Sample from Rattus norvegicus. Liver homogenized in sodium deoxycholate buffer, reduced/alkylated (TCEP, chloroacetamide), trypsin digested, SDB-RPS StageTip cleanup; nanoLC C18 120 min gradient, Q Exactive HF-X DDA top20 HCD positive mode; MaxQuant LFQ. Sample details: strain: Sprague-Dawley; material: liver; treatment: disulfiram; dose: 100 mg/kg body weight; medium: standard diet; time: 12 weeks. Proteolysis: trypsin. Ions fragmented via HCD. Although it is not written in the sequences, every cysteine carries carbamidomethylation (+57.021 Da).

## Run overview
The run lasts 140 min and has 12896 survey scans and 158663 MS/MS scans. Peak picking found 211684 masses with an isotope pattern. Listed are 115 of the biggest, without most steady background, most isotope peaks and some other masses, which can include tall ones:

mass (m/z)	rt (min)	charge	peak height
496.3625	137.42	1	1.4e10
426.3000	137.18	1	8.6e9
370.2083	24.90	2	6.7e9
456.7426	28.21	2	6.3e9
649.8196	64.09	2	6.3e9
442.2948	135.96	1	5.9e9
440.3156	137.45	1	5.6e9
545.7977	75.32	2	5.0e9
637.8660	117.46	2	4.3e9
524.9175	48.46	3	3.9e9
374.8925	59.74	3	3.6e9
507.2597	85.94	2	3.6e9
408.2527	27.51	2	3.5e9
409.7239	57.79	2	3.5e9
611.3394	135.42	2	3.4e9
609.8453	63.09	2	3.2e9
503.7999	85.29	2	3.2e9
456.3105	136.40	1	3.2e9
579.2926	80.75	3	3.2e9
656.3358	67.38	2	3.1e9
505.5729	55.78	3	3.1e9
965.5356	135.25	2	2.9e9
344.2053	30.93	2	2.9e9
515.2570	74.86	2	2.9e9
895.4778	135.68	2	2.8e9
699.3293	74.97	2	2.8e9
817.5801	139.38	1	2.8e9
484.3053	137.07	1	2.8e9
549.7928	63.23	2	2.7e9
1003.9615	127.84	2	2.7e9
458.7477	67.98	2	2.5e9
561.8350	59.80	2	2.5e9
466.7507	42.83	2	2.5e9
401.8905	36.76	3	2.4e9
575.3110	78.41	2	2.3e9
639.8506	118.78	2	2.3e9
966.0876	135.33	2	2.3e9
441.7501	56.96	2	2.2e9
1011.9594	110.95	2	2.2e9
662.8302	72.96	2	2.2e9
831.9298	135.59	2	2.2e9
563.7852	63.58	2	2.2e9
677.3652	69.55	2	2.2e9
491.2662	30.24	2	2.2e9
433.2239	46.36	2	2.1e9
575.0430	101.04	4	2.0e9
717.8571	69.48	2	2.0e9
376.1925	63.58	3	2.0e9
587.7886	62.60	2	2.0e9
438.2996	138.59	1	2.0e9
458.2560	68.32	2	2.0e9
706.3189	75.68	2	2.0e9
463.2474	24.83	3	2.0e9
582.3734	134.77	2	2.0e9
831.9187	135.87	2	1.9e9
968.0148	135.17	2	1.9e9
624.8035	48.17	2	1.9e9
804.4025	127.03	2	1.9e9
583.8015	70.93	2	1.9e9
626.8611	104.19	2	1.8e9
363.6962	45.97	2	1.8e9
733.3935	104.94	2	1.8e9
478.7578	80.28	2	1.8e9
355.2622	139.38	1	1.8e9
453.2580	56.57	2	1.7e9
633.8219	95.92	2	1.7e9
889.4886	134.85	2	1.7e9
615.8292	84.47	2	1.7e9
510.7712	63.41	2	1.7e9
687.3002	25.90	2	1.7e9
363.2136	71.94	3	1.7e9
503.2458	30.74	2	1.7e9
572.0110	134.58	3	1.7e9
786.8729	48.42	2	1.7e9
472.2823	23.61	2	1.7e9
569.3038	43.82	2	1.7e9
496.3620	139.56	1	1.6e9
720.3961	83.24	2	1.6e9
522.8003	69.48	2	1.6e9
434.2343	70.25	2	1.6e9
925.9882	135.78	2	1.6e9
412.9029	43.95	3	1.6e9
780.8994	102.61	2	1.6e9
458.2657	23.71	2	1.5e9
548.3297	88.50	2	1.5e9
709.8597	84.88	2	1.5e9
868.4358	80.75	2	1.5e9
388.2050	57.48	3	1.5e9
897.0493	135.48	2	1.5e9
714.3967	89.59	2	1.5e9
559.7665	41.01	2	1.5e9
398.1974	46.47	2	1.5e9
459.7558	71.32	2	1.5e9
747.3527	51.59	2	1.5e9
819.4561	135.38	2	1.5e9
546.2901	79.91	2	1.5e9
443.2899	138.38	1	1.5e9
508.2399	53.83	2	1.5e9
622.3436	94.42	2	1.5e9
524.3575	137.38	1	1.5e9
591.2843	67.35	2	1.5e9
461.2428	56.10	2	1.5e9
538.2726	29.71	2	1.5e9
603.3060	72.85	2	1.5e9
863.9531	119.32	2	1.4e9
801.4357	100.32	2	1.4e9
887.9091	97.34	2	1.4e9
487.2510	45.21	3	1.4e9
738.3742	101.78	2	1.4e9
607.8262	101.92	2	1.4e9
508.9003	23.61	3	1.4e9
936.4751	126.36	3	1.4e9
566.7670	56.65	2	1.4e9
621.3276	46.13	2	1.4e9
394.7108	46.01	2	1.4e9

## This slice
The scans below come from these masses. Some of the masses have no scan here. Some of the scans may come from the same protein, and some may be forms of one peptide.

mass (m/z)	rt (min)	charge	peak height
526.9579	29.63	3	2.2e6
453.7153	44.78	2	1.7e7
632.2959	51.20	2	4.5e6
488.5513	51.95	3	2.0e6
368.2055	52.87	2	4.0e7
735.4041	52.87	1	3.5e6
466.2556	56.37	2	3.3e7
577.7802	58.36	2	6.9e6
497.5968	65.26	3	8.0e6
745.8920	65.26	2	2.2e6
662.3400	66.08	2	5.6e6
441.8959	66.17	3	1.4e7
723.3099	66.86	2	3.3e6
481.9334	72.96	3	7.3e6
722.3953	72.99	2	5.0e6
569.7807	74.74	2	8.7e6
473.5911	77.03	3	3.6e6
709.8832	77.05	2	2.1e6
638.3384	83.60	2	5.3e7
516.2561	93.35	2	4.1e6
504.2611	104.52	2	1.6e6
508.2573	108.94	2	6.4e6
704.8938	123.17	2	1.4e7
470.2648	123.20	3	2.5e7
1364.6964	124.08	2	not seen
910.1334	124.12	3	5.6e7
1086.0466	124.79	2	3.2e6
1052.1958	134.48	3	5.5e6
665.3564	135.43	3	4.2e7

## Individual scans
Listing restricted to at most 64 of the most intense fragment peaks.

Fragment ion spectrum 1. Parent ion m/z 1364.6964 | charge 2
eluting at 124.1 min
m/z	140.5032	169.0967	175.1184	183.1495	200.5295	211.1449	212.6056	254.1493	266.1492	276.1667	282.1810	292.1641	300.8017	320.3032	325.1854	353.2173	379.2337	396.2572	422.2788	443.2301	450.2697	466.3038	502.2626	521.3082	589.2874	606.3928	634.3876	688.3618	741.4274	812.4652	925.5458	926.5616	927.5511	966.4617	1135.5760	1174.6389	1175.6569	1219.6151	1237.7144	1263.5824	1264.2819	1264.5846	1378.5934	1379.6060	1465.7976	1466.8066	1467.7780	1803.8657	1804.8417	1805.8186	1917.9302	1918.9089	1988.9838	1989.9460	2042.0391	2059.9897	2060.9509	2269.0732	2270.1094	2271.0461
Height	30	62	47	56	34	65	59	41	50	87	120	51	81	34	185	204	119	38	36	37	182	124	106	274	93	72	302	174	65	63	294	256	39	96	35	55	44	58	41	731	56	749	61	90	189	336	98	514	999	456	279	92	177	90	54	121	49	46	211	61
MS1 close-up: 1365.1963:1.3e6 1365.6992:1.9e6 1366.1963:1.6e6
Candidate: YKPAPLAALPNTLDPAEYDVSPETR
Certainty: 99%
Protein: NADH dehydrogenase [ubiquinone] 1 beta subcomplex subunit 4 (Ndufb4, A0A8I5ZPY8)
Explained peaks: {"175.1184": "y1", "276.1667": "y2", "502.2626": "y4", "589.2874": "y5", "688.3618": "y6", "966.4617": "y8", "1263.5824": "y11", "1378.5934": "y12", "1803.8657": "y16", "292.1641": "b2", "741.4274": "b7", "812.4652": "b8", "925.5458": "b9", "1465.7976": "b14", "443.2301": "b4-17", "266.1492": "internal PAP", "282.1810": "internal APL", "325.1854": "internal LPN", "353.2173": "internal APLA", "379.2337": "internal PAPL", "450.2697": "internal PAPLA", "466.3038": "internal PLAAL", "521.3082": "internal PAPLAA", "1264.5846": "y11 M+1", "1379.6060": "y12 M+1", "1466.8066": "b14 M+1"}

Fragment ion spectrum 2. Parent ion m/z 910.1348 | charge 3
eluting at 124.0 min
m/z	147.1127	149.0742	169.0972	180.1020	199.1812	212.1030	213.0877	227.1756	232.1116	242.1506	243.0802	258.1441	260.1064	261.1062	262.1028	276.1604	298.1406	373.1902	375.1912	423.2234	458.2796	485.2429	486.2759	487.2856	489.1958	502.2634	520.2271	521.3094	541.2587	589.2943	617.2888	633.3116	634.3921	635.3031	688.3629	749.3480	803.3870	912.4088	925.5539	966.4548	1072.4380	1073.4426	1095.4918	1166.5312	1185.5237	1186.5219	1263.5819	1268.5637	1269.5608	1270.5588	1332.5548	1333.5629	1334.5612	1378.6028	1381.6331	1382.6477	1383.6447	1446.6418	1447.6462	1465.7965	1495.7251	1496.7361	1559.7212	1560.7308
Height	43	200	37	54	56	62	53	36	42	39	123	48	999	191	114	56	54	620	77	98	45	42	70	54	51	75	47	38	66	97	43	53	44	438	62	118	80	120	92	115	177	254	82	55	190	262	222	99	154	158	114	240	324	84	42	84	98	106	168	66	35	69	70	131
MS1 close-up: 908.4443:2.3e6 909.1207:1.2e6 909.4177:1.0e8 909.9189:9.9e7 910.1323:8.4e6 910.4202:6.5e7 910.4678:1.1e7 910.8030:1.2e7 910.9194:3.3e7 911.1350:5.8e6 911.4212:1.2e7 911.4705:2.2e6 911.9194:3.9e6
Same neutral mass as scan 1, at another charge and at about the same time. Recurring here: that scan's b9, b14, y4, y5, y6, y8, y11 and y12.
Candidate: YKPAPLAALPNTLDPAEYDVSPETR
Certainty: 90%
Protein: NADH dehydrogenase [ubiquinone] 1 beta subcomplex subunit 4 (Ndufb4, A0A8I5ZPY8)
Explained peaks: {"502.2634": "y4", "589.2943": "y5", "688.3629": "y6", "803.3870": "y7", "966.4548": "y8", "1095.4918": "y9", "1166.5312": "y10", "1263.5819": "y11", "1378.6028": "y12", "925.5539": "b9", "1465.7965": "b14"}
Another precursor seems to contribute: MQLIM[Oxidation]LCYNPDFEK/2 at m/z 909.42, with y1 147.1127, b2 260.1064, b3 373.1902, y3 423.2234, b4 486.2759, b5 633.3116, y5 635.3031, y6 749.3480, y7 912.4088, y8 1072.4380, y9 1185.5237, y10 1332.5548

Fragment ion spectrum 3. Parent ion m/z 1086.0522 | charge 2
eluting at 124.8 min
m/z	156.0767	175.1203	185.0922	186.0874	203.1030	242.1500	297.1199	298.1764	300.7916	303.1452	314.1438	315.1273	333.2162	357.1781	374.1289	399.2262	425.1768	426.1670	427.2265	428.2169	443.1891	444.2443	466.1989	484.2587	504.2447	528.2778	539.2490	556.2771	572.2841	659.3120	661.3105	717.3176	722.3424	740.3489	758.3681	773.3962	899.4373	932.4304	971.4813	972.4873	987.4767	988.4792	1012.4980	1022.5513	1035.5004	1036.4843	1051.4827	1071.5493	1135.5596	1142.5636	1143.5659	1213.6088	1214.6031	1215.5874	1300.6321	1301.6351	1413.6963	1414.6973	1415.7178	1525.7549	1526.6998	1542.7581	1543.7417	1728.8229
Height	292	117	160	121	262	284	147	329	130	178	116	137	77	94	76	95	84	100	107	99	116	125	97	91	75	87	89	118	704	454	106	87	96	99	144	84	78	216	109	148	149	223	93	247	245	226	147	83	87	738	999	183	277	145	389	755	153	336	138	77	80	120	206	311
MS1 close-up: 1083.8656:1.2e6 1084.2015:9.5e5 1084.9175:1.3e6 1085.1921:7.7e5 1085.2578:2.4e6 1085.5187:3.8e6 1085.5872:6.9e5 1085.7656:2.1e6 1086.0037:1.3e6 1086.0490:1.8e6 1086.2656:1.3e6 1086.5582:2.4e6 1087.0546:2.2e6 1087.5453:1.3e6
Candidate: TTIQGQEISAPICISPTAFH
Certainty: 90%
Protein: 2-Hydroxyacid oxidase 2 (Hao2, Q07523)
Explained peaks: {"156.0767": "y1", "303.1452": "y2", "572.2841": "y5", "659.3120": "y6", "932.4304": "y8", "1142.5636": "y10", "1213.6088": "y11", "1300.6321": "y12", "1542.7581": "y14", "203.1030": "b2", "444.2443": "b4", "758.3681": "b7", "185.0922": "b2-18", "298.1764": "b3-18", "740.3489": "b7-18", "1012.4980": "b10-17", "297.1199": "internal GQE-18", "314.1438": "internal QGQ", "315.1273": "internal GQE", "357.1781": "internal SPTA", "399.2262": "internal ISPT", "427.2265": "internal IQGQ", "428.2169": "internal GQEI", "443.1891": "internal QGQE", "484.2587": "internal PICI", "1143.5659": "y10 M+1"}

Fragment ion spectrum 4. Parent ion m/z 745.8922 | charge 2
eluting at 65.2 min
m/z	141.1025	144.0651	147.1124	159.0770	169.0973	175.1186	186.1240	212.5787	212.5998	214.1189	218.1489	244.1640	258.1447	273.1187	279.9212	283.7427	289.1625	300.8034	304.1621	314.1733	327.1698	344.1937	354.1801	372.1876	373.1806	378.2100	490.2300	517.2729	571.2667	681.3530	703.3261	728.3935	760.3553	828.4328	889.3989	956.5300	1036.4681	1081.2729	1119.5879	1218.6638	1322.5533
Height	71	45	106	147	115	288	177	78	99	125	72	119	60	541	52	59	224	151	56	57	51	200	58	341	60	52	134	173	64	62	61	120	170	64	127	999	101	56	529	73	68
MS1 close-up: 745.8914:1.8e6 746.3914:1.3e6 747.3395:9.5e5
Candidate: SANVYPNFRPTPK
Certainty: 99%
Protein: NADH dehydrogenase [ubiquinone] 1 beta subcomplex subunit 4 (Ndufb4, A0A8I5ZPY8)
Explained peaks: {"147.1124": "y1", "244.1640": "y2", "956.5300": "y8", "1119.5879": "y9", "1218.6638": "y10", "159.0770": "b2", "273.1187": "b3", "372.1876": "b4", "354.1801": "b4-18", "344.1937": "a4", "186.1240": "internal NV-28", "214.1189": "internal NV"}

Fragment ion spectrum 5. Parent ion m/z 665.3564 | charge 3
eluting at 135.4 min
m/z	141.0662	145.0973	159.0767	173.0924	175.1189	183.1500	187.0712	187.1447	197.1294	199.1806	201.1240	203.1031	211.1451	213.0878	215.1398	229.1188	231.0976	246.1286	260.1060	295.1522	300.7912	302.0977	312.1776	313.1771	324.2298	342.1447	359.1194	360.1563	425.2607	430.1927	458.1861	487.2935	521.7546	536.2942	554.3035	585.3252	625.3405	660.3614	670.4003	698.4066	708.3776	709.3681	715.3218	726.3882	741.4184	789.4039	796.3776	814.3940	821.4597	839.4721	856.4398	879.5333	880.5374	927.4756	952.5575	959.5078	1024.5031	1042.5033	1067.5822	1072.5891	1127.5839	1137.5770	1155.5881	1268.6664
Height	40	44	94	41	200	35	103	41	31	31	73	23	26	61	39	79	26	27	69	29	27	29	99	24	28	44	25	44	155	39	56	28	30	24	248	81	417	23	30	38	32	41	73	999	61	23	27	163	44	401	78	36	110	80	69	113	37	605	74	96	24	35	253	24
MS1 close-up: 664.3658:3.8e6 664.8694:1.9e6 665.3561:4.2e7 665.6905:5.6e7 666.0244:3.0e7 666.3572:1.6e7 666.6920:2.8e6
Candidate: GEDGVKEVLDILTAELHR
Certainty: 99%
Protein: 2-Hydroxyacid oxidase 2 (Hao2, Q07523)
Explained peaks: {"175.1189": "y1", "312.1776": "y2", "425.2607": "y3", "554.3035": "y4", "625.3405": "y5", "313.1771": "y5^2", "726.3882": "y6", "839.4721": "y7", "952.5575": "y8", "1067.5822": "y9", "187.0712": "b2", "302.0977": "b3", "359.1194": "b4", "458.1861": "b5", "715.3218": "b7", "814.3940": "b8", "927.4756": "b9", "1042.5033": "b10", "521.7546": "b10^2", "1155.5881": "b11", "1268.6664": "b12", "295.1522": "y2-17", "536.2942": "y4-18", "708.3776": "y6-18", "709.3681": "y6-17", "821.4597": "y7-18", "796.3776": "b8-18", "1137.5770": "b11-18", "159.0767": "a2", "430.1927": "a5", "145.0973": "internal TA-28", "173.0924": "internal TA", "187.1447": "internal LT-28", "197.1294": "internal LT-18", "201.1240": "internal EV-28", "215.1398": "internal LT", "229.1188": "internal EV"}

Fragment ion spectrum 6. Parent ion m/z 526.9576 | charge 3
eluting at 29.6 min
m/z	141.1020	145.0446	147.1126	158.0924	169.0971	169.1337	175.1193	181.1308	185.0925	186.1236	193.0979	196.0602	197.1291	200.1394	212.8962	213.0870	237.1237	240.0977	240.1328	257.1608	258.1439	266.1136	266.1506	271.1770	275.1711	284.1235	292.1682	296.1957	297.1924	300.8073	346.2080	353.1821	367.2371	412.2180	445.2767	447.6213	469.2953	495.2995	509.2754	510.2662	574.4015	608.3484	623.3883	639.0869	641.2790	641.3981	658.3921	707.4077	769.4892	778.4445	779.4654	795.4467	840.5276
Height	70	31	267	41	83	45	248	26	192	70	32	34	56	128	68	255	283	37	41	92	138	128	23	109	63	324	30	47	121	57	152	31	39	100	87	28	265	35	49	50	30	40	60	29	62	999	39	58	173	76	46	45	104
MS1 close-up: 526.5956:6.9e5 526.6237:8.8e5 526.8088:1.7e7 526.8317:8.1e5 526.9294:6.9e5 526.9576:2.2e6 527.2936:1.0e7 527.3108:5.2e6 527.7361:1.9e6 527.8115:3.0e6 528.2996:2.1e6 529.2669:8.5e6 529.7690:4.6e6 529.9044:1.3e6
Candidate: unidentified
A peptide near this m/z would explain some peaks: DPAKPVVAQK/2 at m/z 526.81, with y1 147.1126, b2 213.0870, y2 275.1711, b3 284.1235, y3 346.2080, b4 412.2180, y4 445.2767, b5 509.2754, y6 641.3981, b7 707.4077, y7 769.4892, b8 778.4445, y8 840.5276

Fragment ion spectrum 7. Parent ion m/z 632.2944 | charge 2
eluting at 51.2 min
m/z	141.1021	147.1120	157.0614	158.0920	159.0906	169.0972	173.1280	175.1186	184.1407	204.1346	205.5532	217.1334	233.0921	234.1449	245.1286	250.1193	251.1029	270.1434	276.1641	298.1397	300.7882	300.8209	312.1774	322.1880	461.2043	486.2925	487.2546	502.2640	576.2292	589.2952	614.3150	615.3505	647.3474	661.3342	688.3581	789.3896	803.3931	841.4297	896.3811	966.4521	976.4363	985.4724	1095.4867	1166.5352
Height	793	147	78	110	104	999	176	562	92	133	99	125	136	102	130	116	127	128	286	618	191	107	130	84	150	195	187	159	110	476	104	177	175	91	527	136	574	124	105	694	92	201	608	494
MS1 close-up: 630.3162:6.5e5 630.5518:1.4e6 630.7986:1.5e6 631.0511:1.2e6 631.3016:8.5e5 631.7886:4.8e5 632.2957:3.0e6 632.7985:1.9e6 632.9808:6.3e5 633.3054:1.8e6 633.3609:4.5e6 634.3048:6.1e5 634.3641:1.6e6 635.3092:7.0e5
Relative to scan 1, the neutral mass is about 1464.80 Da lighter. Shared peaks include that scan's y1, y2, y4, y5, y6 and y8.
Candidate: PAEYDVSPETR
Certainty: 99%
Protein: NADH dehydrogenase [ubiquinone] 1 beta subcomplex subunit 4 (Ndufb4, A0A8I5ZPY8)
Explained peaks: {"175.1186": "y1", "276.1641": "y2", "502.2640": "y4", "589.2952": "y5", "688.3581": "y6", "803.3931": "y7", "966.4521": "y8", "1095.4867": "y9", "1166.5352": "y10", "169.0972": "b2", "298.1397": "b3", "461.2043": "b4", "576.2292": "b5", "158.0920": "y1-17", "141.1021": "a2", "270.1434": "a3"}

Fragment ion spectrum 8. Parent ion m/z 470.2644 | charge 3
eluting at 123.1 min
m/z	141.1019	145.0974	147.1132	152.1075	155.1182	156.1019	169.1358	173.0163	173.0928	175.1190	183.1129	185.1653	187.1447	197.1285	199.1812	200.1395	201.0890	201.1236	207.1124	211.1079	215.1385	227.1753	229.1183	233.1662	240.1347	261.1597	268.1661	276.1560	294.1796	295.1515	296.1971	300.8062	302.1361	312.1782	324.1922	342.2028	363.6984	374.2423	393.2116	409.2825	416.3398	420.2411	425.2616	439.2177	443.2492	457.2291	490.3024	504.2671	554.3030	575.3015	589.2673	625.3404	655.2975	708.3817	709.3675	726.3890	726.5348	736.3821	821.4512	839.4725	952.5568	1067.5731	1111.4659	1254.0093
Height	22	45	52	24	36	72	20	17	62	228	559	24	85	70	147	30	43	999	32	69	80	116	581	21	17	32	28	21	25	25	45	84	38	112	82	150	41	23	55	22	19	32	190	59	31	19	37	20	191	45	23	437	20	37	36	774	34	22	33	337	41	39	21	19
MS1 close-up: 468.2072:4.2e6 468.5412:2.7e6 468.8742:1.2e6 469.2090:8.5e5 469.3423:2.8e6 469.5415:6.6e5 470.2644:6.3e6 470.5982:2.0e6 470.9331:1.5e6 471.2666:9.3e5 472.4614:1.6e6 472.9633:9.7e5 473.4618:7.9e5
Compared with scan 5, this peptide measures about 585.28 Da lighter. The peaks in common include scan 5's y1, y2, y3, y4, y5, y6, y7 and y8. Moved by the same mass: that scan's b8 to 229.1183 (b2 here), b9 to 342.2028 (b3 here), b10 to 457.2291 (b4 here).
Candidate: EVLDILTAELHR
Certainty: 99%
Protein: 2-Hydroxyacid oxidase 2 (Hao2, Q07523)
Explained peaks: {"175.1190": "y1", "312.1782": "y2", "425.2616": "y3", "554.3030": "y4", "625.3404": "y5", "726.3890": "y6", "363.6984": "y6^2", "839.4725": "y7", "420.2411": "y7^2", "952.5568": "y8", "229.1183": "b2", "342.2028": "b3", "457.2291": "b4", "295.1515": "y2-17", "708.3817": "y6-18", "709.3675": "y6-17", "211.1079": "b2-18", "324.1922": "b3-18", "439.2177": "b4-18", "201.1236": "a2", "145.0974": "internal TA-28", "173.0928": "internal TA", "187.1447": "internal LT-28", "197.1285": "internal LT-18", "199.1812": "internal IL-28", "201.0890": "internal AE", "215.1385": "internal LT", "227.1753": "internal IL", "302.1361": "internal TAE", "443.2492": "internal DILT"}

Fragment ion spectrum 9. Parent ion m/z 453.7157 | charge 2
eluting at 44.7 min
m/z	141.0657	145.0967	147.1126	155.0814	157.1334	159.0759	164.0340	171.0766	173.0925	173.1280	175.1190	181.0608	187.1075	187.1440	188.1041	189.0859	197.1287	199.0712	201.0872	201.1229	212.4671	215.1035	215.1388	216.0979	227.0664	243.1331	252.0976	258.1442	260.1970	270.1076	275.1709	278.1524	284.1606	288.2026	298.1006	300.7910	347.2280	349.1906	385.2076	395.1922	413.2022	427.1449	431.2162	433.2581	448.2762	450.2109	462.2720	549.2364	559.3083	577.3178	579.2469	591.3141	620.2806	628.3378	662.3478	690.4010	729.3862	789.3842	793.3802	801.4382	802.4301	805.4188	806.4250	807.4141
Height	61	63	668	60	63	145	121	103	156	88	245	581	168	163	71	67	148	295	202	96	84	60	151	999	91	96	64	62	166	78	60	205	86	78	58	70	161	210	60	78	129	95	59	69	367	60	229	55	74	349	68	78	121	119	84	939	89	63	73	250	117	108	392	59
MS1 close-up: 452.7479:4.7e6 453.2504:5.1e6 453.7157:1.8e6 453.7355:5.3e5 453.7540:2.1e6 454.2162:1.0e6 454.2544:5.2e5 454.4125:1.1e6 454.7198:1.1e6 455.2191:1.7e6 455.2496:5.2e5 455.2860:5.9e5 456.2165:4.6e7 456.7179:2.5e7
Candidate: EDAELAMK
Certainty: 99%
Protein: 2-Hydroxyacid oxidase 2 (Hao2, Q07523)
Explained peaks: {"147.1126": "y1", "278.1524": "y2", "349.1906": "y3", "462.2720": "y4", "591.3141": "y5", "662.3478": "y6", "227.0664": "b2-18", "298.1006": "b3-18", "427.1449": "b4-18"}

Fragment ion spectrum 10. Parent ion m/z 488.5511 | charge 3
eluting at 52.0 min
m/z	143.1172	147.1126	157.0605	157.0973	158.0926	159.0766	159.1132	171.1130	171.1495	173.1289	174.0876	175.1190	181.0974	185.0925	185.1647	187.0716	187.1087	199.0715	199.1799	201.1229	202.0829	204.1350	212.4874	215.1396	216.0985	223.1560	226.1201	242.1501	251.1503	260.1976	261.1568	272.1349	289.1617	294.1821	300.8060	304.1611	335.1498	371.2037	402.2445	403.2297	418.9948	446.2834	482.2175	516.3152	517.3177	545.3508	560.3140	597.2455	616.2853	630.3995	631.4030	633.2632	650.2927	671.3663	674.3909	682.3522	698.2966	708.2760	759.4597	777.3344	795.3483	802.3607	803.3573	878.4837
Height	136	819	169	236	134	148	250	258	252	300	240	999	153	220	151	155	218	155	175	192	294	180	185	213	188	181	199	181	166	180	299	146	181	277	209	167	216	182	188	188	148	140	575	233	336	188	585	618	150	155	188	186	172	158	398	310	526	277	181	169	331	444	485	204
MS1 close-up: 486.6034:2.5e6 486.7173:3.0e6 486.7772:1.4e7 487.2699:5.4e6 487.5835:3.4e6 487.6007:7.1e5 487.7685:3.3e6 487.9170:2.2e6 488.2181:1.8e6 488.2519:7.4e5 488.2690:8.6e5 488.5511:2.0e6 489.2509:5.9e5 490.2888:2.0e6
Candidate: QEHSVSPTDFCR at M+1
Certainty: 99%
Protein: Mitochondrial Rho GTPase (Rhot1, A1L1L6)
Explained peaks: {"175.1190": "y1", "335.1498": "y2", "482.2175": "y3", "597.2455": "y4", "698.2966": "y5", "795.3483": "y6", "158.0926": "y1-17", "777.3344": "y6-18", "650.2927": "b6-18"}

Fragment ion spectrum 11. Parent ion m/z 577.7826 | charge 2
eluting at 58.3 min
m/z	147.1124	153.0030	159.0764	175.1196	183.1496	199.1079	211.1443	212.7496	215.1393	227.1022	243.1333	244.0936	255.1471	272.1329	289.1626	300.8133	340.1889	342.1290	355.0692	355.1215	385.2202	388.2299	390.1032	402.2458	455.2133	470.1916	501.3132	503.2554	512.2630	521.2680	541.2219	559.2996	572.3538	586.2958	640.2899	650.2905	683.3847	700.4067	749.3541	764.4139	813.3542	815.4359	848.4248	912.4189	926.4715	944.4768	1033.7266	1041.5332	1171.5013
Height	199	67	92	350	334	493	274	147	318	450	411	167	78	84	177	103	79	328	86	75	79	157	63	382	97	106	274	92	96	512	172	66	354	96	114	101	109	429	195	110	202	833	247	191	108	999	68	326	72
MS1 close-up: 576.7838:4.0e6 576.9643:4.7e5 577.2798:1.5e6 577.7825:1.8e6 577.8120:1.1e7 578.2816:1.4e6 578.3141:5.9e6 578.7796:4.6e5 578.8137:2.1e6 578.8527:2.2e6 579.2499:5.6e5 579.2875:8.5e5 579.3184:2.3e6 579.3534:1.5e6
Candidate: IEVYM[Oxidation]DGGVR
Certainty: 90%
Protein: 2-Hydroxyacid oxidase 2 (Hao2, Q07523)
Explained peaks: {"175.1196": "y1", "388.2299": "y4", "503.2554": "y5", "650.2905": "y6", "813.3542": "y7", "912.4189": "y8", "243.1333": "b2", "586.2958": "y6-64", "749.3541": "y7-64", "848.4248": "y8-64", "215.1393": "a2"}
Another precursor seems to contribute: LPEDQAVINR/2 at m/z 577.81, with b2 211.1443, y2 289.1626, b3 340.1889, y3 402.2458, b4 455.2133, y4 501.3132, y5 572.3538, y6 700.4067, y7 815.4359, y8 944.4768, y9 1041.5332

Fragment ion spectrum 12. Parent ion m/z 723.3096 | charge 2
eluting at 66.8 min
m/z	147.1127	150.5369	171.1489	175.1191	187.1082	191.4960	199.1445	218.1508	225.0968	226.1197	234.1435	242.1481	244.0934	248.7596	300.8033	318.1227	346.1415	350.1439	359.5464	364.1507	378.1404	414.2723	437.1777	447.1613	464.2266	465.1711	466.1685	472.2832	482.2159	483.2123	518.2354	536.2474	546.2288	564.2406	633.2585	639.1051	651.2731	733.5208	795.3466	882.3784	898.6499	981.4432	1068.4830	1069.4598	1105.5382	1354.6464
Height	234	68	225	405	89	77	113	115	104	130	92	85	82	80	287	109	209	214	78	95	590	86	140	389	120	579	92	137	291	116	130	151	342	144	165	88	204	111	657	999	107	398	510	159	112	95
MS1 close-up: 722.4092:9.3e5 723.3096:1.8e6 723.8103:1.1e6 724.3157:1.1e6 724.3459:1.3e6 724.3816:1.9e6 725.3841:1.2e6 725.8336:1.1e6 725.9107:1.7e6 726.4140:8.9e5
Candidate: [Gln->pyro-Glu]-QEHSVSPTDFCR
Certainty: 99%
Protein: Mitochondrial Rho GTPase (Rhot1, A1L1L6)
Explained peaks: {"175.1191": "y1", "482.2159": "y3", "795.3466": "y6", "882.3784": "y7", "981.4432": "y8", "1068.4830": "y9", "378.1404": "b3", "465.1711": "b4", "564.2406": "b5", "651.2731": "b6", "318.1227": "y2-17", "447.1613": "b4-18", "546.2288": "b5-18", "633.2585": "b6-18", "350.1439": "a3", "437.1777": "a4", "536.2474": "a5", "187.1082": "internal SV", "225.0968": "internal HS", "346.1415": "internal TDF-18", "364.1507": "internal TDF"}

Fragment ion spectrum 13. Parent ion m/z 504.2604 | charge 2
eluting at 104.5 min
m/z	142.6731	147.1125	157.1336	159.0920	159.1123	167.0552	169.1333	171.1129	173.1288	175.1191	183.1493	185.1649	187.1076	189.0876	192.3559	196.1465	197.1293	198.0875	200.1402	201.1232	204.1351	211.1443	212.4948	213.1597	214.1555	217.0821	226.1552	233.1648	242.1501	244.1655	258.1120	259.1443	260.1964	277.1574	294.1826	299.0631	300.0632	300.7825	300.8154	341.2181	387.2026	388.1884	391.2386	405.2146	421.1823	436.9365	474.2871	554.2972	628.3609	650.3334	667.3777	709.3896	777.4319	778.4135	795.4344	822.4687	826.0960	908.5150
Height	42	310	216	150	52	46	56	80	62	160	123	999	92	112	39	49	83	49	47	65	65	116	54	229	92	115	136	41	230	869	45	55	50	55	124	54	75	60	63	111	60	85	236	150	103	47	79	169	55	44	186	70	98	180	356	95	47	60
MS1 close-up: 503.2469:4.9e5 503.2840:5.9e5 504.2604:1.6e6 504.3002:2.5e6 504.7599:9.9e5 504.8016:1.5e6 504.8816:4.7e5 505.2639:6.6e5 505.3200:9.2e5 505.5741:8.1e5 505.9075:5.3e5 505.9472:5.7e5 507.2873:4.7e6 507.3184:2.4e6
Candidate: none found

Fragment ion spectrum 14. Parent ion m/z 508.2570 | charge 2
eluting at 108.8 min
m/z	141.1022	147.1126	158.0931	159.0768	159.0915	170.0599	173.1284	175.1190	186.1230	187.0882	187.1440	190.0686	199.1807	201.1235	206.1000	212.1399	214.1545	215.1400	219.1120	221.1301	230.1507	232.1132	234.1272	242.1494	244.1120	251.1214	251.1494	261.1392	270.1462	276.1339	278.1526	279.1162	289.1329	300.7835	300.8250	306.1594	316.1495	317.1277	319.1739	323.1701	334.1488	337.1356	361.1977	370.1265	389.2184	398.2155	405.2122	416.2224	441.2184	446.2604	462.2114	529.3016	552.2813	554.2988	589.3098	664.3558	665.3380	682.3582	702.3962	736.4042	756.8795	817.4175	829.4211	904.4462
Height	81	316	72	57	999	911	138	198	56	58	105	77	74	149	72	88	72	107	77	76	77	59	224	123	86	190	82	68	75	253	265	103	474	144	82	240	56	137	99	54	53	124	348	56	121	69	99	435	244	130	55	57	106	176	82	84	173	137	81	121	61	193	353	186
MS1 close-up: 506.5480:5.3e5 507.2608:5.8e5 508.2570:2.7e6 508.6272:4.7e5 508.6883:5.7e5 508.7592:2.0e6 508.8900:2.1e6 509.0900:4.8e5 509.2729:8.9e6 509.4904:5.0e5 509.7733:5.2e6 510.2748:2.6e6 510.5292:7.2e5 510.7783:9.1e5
Candidate: WFQLYMK
Certainty: 99%
Protein: 2-Hydroxyacid oxidase 2 (Hao2, Q07523)
Explained peaks: {"147.1126": "y1", "278.1526": "y2", "441.2184": "y3", "554.2988": "y4", "682.3582": "y5", "829.4211": "y6", "462.2114": "b3", "665.3380": "y5-17", "306.1594": "a2", "389.2184": "internal FQL", "405.2122": "internal QLY", "552.2813": "internal FQLY", "159.0915": "imm W"}

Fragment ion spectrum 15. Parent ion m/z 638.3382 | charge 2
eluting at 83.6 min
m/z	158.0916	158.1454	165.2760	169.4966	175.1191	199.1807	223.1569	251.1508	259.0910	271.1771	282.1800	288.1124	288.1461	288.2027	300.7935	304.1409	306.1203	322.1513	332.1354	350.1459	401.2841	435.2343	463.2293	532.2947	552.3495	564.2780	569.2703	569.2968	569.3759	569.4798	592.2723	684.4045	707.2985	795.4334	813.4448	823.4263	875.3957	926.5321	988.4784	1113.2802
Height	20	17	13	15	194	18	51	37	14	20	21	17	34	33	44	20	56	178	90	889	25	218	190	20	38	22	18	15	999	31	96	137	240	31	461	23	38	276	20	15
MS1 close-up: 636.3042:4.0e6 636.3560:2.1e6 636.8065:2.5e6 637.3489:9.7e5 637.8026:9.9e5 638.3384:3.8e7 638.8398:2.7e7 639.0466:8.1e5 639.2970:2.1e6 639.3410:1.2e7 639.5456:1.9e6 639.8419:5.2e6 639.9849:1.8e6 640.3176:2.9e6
Candidate: [Gln->pyro-Glu]-QTHIEDPALIR
Certainty: 99%
Protein: NADH dehydrogenase [ubiquinone] 1 beta subcomplex subunit 4 (Ndufb4, A0A8I5ZPY8)
Explained peaks: {"175.1191": "y1", "288.2027": "y2", "401.2841": "y3", "569.3759": "y5", "684.4045": "y6", "813.4448": "y7", "926.5321": "y8", "532.2947": "y9^2", "350.1459": "b3", "463.2293": "b4", "592.2723": "b5", "707.2985": "b6", "875.3957": "b8", "988.4784": "b9", "158.0916": "y1-17", "271.1771": "y2-17", "552.3495": "y5-17", "795.4334": "y7-18", "332.1354": "b3-18", "322.1513": "a3", "435.2343": "a4", "564.2780": "a5", "223.1569": "internal HI-28", "251.1508": "internal HI", "282.1800": "internal PAL"}

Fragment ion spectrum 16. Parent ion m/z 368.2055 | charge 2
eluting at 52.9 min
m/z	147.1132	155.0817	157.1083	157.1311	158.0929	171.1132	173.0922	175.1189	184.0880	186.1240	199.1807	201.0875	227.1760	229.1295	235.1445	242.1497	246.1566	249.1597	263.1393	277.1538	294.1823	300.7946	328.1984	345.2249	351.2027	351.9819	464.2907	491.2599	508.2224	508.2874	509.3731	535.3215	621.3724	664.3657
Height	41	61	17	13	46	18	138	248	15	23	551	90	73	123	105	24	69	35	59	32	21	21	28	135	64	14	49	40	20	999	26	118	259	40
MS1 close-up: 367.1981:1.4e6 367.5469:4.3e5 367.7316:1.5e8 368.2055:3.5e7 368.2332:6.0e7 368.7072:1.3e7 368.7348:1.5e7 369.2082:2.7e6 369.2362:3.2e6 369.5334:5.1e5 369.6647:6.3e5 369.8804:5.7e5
Candidate: AEALGFK
Certainty: 99%
Protein: 2-Hydroxyacid oxidase 2 (Hao2, Q07523)
Explained peaks: {"147.1132": "y1", "294.1823": "y2", "351.2027": "y3", "464.2907": "y4", "535.3215": "y5", "664.3657": "y6", "201.0875": "b2", "277.1538": "y2-17", "173.0922": "a2"}

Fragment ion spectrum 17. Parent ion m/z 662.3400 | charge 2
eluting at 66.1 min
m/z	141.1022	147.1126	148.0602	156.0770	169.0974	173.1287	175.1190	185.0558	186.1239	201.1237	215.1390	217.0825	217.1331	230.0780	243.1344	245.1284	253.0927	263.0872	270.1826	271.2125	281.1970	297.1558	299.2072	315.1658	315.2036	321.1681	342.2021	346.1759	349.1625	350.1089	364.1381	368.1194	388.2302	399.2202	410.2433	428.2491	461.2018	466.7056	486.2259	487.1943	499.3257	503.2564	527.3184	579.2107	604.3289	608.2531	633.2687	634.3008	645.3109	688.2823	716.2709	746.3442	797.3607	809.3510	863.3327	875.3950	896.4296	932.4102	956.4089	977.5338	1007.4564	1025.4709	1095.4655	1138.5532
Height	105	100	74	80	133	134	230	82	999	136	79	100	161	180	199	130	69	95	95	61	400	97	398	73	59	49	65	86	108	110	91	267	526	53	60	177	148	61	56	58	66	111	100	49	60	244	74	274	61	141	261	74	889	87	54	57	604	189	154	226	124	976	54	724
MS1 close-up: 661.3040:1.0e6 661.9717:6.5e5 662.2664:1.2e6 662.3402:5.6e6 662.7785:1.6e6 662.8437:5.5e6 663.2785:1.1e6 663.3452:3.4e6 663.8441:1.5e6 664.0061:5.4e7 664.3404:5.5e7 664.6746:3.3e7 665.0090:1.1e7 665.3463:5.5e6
Relative to scan 11, this peptide measures about 169.11 Da heavier. The peaks in common include scan 11's y1, y4 and y5.
Candidate: GKIEVYMDGGVR
Certainty: 99%
Protein: 2-Hydroxyacid oxidase 2 (Hao2, Q07523)
Explained peaks: {"175.1190": "y1", "388.2302": "y4", "503.2564": "y5", "634.3008": "y6", "797.3607": "y7", "896.4296": "y8", "1025.4709": "y9", "1138.5532": "y10", "186.1239": "b2", "299.2072": "b3", "428.2491": "b4", "527.3184": "b5", "486.2259": "y5-17", "1007.4564": "y9-18", "169.0974": "b2-17", "281.1970": "b3-18", "410.2433": "b4-18", "271.2125": "a3", "499.3257": "a5", "215.1390": "internal IE-28", "230.0780": "internal DGG", "243.1344": "internal IE", "342.2021": "internal IEV"}

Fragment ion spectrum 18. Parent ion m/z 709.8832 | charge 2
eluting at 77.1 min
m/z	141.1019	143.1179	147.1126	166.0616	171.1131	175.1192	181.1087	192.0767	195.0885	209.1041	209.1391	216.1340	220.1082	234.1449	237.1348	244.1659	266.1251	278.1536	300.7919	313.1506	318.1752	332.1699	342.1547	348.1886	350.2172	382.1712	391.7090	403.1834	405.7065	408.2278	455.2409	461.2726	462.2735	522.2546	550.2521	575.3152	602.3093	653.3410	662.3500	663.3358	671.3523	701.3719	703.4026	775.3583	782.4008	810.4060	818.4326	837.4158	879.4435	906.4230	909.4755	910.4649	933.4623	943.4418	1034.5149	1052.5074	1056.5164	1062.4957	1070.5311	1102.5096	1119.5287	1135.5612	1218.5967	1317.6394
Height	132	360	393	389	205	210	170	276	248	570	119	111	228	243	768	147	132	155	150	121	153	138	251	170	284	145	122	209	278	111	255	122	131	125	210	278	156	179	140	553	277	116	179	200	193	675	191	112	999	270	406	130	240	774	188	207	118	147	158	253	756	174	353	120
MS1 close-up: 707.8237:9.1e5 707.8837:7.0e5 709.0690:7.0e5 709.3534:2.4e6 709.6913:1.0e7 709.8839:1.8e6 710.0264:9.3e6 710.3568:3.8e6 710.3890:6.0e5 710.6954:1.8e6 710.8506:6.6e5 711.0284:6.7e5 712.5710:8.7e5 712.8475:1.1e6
Against scan 9, this peptide measures about 512.33 Da heavier. Recurring here: scan 9's y1, y2, y4 and y6.
Candidate: GILTKEDAELAMK
Certainty: 90%
Protein: 2-Hydroxyacid oxidase 2 (Hao2, Q07523)
Explained peaks: {"147.1126": "y1", "278.1536": "y2", "462.2735": "y4", "662.3500": "y6", "906.4230": "y8", "1034.5149": "y9", "1135.5612": "y10", "171.1131": "b2", "143.1179": "a2", "701.3719": "parent-17^2"}
Another precursor seems to contribute: AHGHFLFVVGEDDKNLNSK/3 at m/z 709.69, with b2 209.1041, y2 234.1449, b3 266.1251, y3 348.1886, b4 403.1834, y4 461.2726, b5 550.2521, y5 575.3152, b6 663.3358, b7 810.4060, y7 818.4326, b8 909.4755, y8 933.4623, y10 1119.5287, y11 1218.5967

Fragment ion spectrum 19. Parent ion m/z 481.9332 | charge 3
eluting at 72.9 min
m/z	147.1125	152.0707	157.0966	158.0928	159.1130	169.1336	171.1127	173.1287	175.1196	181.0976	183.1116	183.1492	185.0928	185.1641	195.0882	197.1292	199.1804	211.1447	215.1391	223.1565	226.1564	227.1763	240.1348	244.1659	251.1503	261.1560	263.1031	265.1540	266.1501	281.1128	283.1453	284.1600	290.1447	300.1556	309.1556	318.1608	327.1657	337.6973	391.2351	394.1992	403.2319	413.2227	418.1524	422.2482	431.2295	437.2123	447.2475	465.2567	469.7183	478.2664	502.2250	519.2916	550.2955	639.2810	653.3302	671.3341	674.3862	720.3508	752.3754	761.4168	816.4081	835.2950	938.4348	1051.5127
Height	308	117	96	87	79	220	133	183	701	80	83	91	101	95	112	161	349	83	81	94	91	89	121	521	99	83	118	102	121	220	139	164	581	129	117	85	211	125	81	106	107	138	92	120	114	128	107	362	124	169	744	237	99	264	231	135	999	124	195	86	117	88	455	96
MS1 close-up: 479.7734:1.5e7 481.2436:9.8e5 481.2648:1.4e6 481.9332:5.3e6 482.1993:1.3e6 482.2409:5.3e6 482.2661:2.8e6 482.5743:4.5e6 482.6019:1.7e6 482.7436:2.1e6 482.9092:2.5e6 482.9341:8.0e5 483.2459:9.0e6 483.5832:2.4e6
Candidate: EKPTQSVPVSFPK
Certainty: 99%
Protein: 2-Hydroxyacid oxidase 2 (Hao2, Q07523)
Explained peaks: {"147.1125": "y1", "244.1659": "y2", "391.2351": "y3", "478.2664": "y4", "674.3862": "y6", "337.6973": "y6^2", "671.3341": "b6", "226.1564": "y2-18", "240.1348": "b2-18", "653.3302": "b6-18", "327.1657": "b6-18^2", "266.1501": "internal SVP-18", "284.1600": "internal SVP", "431.2295": "internal PVSF"}

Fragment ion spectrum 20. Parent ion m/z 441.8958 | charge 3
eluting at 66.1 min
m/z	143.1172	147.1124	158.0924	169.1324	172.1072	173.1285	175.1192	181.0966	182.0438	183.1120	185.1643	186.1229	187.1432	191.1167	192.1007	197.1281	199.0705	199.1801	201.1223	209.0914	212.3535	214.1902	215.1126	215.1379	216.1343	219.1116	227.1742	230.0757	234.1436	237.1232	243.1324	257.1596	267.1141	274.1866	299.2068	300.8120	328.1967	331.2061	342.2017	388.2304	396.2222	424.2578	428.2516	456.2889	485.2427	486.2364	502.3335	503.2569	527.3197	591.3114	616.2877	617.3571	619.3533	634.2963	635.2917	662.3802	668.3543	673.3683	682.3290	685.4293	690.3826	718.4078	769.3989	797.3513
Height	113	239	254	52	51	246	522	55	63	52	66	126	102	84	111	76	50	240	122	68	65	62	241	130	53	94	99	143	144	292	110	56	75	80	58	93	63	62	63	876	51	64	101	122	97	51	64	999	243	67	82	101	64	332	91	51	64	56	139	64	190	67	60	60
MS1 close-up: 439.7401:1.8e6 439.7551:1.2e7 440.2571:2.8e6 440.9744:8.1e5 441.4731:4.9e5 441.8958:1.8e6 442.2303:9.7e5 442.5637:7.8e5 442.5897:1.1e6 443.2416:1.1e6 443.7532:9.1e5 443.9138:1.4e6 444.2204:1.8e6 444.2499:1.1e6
Same neutral mass as scan 17, at another charge and at about the same time. Recurring here: that scan's b3, b4, b5, y1, y4, y5, y6 and y7.
Candidate: GKIEVYMDGGVR
Certainty: 99%
Protein: 2-Hydroxyacid oxidase 2 (Hao2, Q07523)
Explained peaks: {"175.1192": "y1", "274.1866": "y2", "331.2061": "y3", "388.2304": "y4", "503.2569": "y5", "634.2963": "y6", "797.3513": "y7", "186.1229": "b2", "299.2068": "b3", "428.2516": "b4", "527.3197": "b5", "690.3826": "b6", "158.0924": "y1-17", "257.1596": "y2-17", "485.2427": "y5-18", "486.2364": "y5-17", "616.2877": "y6-18", "215.1379": "internal IE-28", "230.0757": "internal DGG", "243.1324": "internal IE", "342.2017": "internal IEV"}

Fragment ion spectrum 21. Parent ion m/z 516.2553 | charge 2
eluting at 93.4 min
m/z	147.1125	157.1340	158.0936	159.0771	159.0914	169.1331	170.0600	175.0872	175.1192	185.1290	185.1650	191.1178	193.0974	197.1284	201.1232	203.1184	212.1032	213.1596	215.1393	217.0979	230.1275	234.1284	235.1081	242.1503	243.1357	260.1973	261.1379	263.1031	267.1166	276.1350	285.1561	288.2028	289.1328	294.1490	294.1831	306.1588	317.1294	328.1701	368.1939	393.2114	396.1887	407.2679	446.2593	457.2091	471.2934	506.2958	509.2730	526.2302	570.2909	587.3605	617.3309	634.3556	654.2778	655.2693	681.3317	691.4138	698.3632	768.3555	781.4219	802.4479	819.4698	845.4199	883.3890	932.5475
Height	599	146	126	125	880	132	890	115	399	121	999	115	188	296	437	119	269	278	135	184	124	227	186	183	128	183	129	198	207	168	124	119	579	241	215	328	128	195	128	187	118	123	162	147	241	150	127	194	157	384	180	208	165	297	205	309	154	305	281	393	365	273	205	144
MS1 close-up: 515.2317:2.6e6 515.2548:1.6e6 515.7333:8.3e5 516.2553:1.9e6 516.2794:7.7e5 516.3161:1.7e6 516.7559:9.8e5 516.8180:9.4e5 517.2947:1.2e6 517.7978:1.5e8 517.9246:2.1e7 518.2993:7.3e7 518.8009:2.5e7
Against scan 14, the neutral mass is about 16.00 Da heavier. Shared peaks include scan 14's y1. Moved by the same mass: scan 14's y2 to 294.1490, y3 to 457.2091, y4 to 570.2909, y5 to 698.3632, y6 to 845.4199.
Candidate: WFQLYM[Oxidation]K
Certainty: 99%
Protein: 2-Hydroxyacid oxidase 2 (Hao2, Q07523)
Explained peaks: {"147.1125": "y1", "294.1490": "y2", "457.2091": "y3", "570.2909": "y4", "698.3632": "y5", "845.4199": "y6", "276.1350": "y2-18", "393.2114": "y3-64", "506.2958": "y4-64", "634.3556": "y5-64", "681.3317": "y5-17", "781.4219": "y6-64", "306.1588": "a2", "159.0914": "imm W"}

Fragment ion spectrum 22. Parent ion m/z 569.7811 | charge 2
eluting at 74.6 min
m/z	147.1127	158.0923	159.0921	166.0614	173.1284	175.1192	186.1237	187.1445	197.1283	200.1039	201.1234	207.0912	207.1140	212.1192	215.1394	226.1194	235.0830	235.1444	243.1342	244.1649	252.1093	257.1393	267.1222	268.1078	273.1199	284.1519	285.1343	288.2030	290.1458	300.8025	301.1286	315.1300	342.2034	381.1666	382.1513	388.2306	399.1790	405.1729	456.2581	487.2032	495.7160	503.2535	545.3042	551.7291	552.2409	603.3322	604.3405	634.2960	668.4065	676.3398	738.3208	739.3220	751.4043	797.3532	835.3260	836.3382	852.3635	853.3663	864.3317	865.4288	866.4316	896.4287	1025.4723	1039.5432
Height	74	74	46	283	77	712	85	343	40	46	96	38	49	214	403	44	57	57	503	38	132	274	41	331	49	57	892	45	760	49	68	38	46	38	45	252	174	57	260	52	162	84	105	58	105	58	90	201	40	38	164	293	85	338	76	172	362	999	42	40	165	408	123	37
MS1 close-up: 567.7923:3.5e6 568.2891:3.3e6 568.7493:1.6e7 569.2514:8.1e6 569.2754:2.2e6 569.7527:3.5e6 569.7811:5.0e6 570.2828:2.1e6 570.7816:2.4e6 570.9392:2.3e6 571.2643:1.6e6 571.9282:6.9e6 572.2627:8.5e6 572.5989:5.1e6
Compared with scan 11, this peptide measures about 16.00 Da lighter. Recurring here: scan 11's b2, y1, y4 and y5. Shifted by that mass: that scan's y6 to 634.2960, y7 to 797.3532, y8 to 896.4287.
Candidate: IEVYMDGGVR
Certainty: 99%
Protein: 2-Hydroxyacid oxidase 2 (Hao2, Q07523)
Explained peaks: {"175.1192": "y1", "388.2306": "y4", "503.2535": "y5", "634.2960": "y6", "797.3532": "y7", "399.1790": "y7^2", "896.4287": "y8", "1025.4723": "y9", "243.1342": "b2", "342.2034": "b3", "158.0923": "y1-17", "215.1394": "a2"}
Another precursor seems to contribute: FHNWFDDR/2 at m/z 568.75, with b2 285.1343, y2 290.1458, y3 405.1729, y4 552.2409, y5 738.3208, y6 852.3635

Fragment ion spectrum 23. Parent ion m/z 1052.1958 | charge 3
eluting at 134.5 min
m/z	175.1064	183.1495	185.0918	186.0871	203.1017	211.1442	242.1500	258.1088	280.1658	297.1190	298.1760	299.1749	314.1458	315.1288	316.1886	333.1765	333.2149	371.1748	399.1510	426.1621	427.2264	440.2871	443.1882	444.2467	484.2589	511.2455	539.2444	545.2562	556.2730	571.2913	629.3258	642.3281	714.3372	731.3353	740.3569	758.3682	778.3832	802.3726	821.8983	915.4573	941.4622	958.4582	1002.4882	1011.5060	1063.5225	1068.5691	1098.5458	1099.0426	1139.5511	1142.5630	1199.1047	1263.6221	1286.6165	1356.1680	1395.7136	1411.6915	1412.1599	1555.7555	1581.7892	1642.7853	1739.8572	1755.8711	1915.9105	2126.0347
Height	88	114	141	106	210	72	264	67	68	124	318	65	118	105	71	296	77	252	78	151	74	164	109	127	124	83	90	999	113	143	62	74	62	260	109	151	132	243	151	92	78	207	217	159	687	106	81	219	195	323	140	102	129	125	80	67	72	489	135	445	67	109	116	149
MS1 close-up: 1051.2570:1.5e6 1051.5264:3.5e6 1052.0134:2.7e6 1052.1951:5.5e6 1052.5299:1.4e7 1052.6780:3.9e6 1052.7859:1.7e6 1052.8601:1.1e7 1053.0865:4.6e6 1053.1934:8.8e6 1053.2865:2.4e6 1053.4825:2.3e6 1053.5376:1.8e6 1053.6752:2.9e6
Relative to scan 3, the neutral mass is about 983.48 Da heavier. Recurring here: that scan's b2, b4 and b7. Moved by the same mass: that scan's y1 to 1139.5511 (y10 here), y2 to 1286.6165 (y11 here), y5 to 1555.7555 (y14 here), y6 to 1642.7853 (y15 here), y8 to 1915.9105 (y17 here).
Candidate: TTIQGQEISAPICISPTAFHSIAWPDGEK
Certainty: 90%
Protein: 2-Hydroxyacid oxidase 2 (Hao2, Q07523)
Explained peaks: {"333.1765": "y3", "545.2562": "y5", "731.3353": "y6", "802.3726": "y7", "915.4573": "y8", "1002.4882": "y9", "1139.5511": "y10", "1286.6165": "y11", "1555.7555": "y14", "778.3832": "y14^2", "1642.7853": "y15", "821.8983": "y15^2", "1755.8711": "y16", "1915.9105": "y17", "958.4582": "y17^2", "2126.0347": "y19", "1063.5225": "y19^2", "1099.0426": "y20^2", "1142.5630": "y21^2", "1199.1047": "y22^2", "1263.6221": "y23^2", "1356.1680": "y25^2", "203.1017": "b2", "316.1886": "b3", "444.2467": "b4", "629.3258": "b6", "758.3682": "b7", "1411.6915": "b26^2", "185.0918": "b2-18", "298.1760": "b3-18", "740.3569": "b7-18", "941.4622": "b9-17", "1011.5060": "b10-18", "1581.7892": "b15-18", "175.1064": "a2", "183.1495": "internal PI-28", "186.0871": "internal QG", "211.1442": "internal PI", "242.1500": "internal IQ", "258.1088": "internal QE", "297.1190": "internal GQE-18", "314.1458": "internal QGQ", "315.1288": "internal GQE", "371.1748": "internal PIC", "399.1510": "internal PDGE", "443.1882": "internal QGQE", "484.2589": "internal PICI", "571.2913": "internal PICIS"}

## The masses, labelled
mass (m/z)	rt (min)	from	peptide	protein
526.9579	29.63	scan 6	unknown	-
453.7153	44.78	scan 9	EDAELAMK	Hao2
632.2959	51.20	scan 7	PAEYDVSPETR	Ndufb4
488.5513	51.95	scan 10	QEHSVSPTDFCR at M+1	Rhot1
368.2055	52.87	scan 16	AEALGFK	Hao2
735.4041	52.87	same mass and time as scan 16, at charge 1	AEALGFK	Hao2
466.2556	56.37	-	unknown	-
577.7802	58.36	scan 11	IEVYM[Oxidation]DGGVR	Hao2
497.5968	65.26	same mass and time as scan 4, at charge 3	SANVYPNFRPTPK	Ndufb4
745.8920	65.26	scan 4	SANVYPNFRPTPK	Ndufb4
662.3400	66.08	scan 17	GKIEVYMDGGVR	Hao2
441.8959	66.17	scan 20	GKIEVYMDGGVR	Hao2
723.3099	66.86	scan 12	[Gln->pyro-Glu]-QEHSVSPTDFCR	Rhot1
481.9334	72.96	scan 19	EKPTQSVPVSFPK	Hao2
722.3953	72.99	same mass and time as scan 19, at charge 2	EKPTQSVPVSFPK	Hao2
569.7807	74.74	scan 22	IEVYMDGGVR	Hao2
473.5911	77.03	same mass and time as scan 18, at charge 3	GILTKEDAELAMK	Hao2
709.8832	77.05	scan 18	GILTKEDAELAMK	Hao2
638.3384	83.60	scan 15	[Gln->pyro-Glu]-QTHIEDPALIR	Ndufb4
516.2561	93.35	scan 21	WFQLYM[Oxidation]K	Hao2
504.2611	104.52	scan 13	unknown	-
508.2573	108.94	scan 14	WFQLYMK	Hao2
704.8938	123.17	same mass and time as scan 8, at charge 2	EVLDILTAELHR	Hao2
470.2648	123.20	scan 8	EVLDILTAELHR	Hao2
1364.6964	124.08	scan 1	YKPAPLAALPNTLDPAEYDVSPETR	Ndufb4
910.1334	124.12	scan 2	YKPAPLAALPNTLDPAEYDVSPETR	Ndufb4
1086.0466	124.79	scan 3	TTIQGQEISAPICISPTAFH	Hao2
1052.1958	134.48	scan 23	TTIQGQEISAPICISPTAFHSIAWPDGEK	Hao2
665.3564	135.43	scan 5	GEDGVKEVLDILTAELHR	Hao2

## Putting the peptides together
- Scans 1, 2, 4, 7 and 15: 4 peptides of NADH dehydrogenase [ubiquinone] 1 beta subcomplex subunit 4 (Ndufb4, A0A8I5ZPY8). These scans cover residues 6-30, 57-67 and 73-85 of its 163 residues.
- Scans 3, 5, 8, 9, 11, 14, 16, 17, 18, 19, 20, 21, 22 and 23: 11 peptides of 2-Hydroxyacid oxidase 2 (Hao2, Q07523). These scans cover residues 62-90, 126-132, 145-151, 190-202, 225-237, 272-283 and 313-330 of its 353 residues.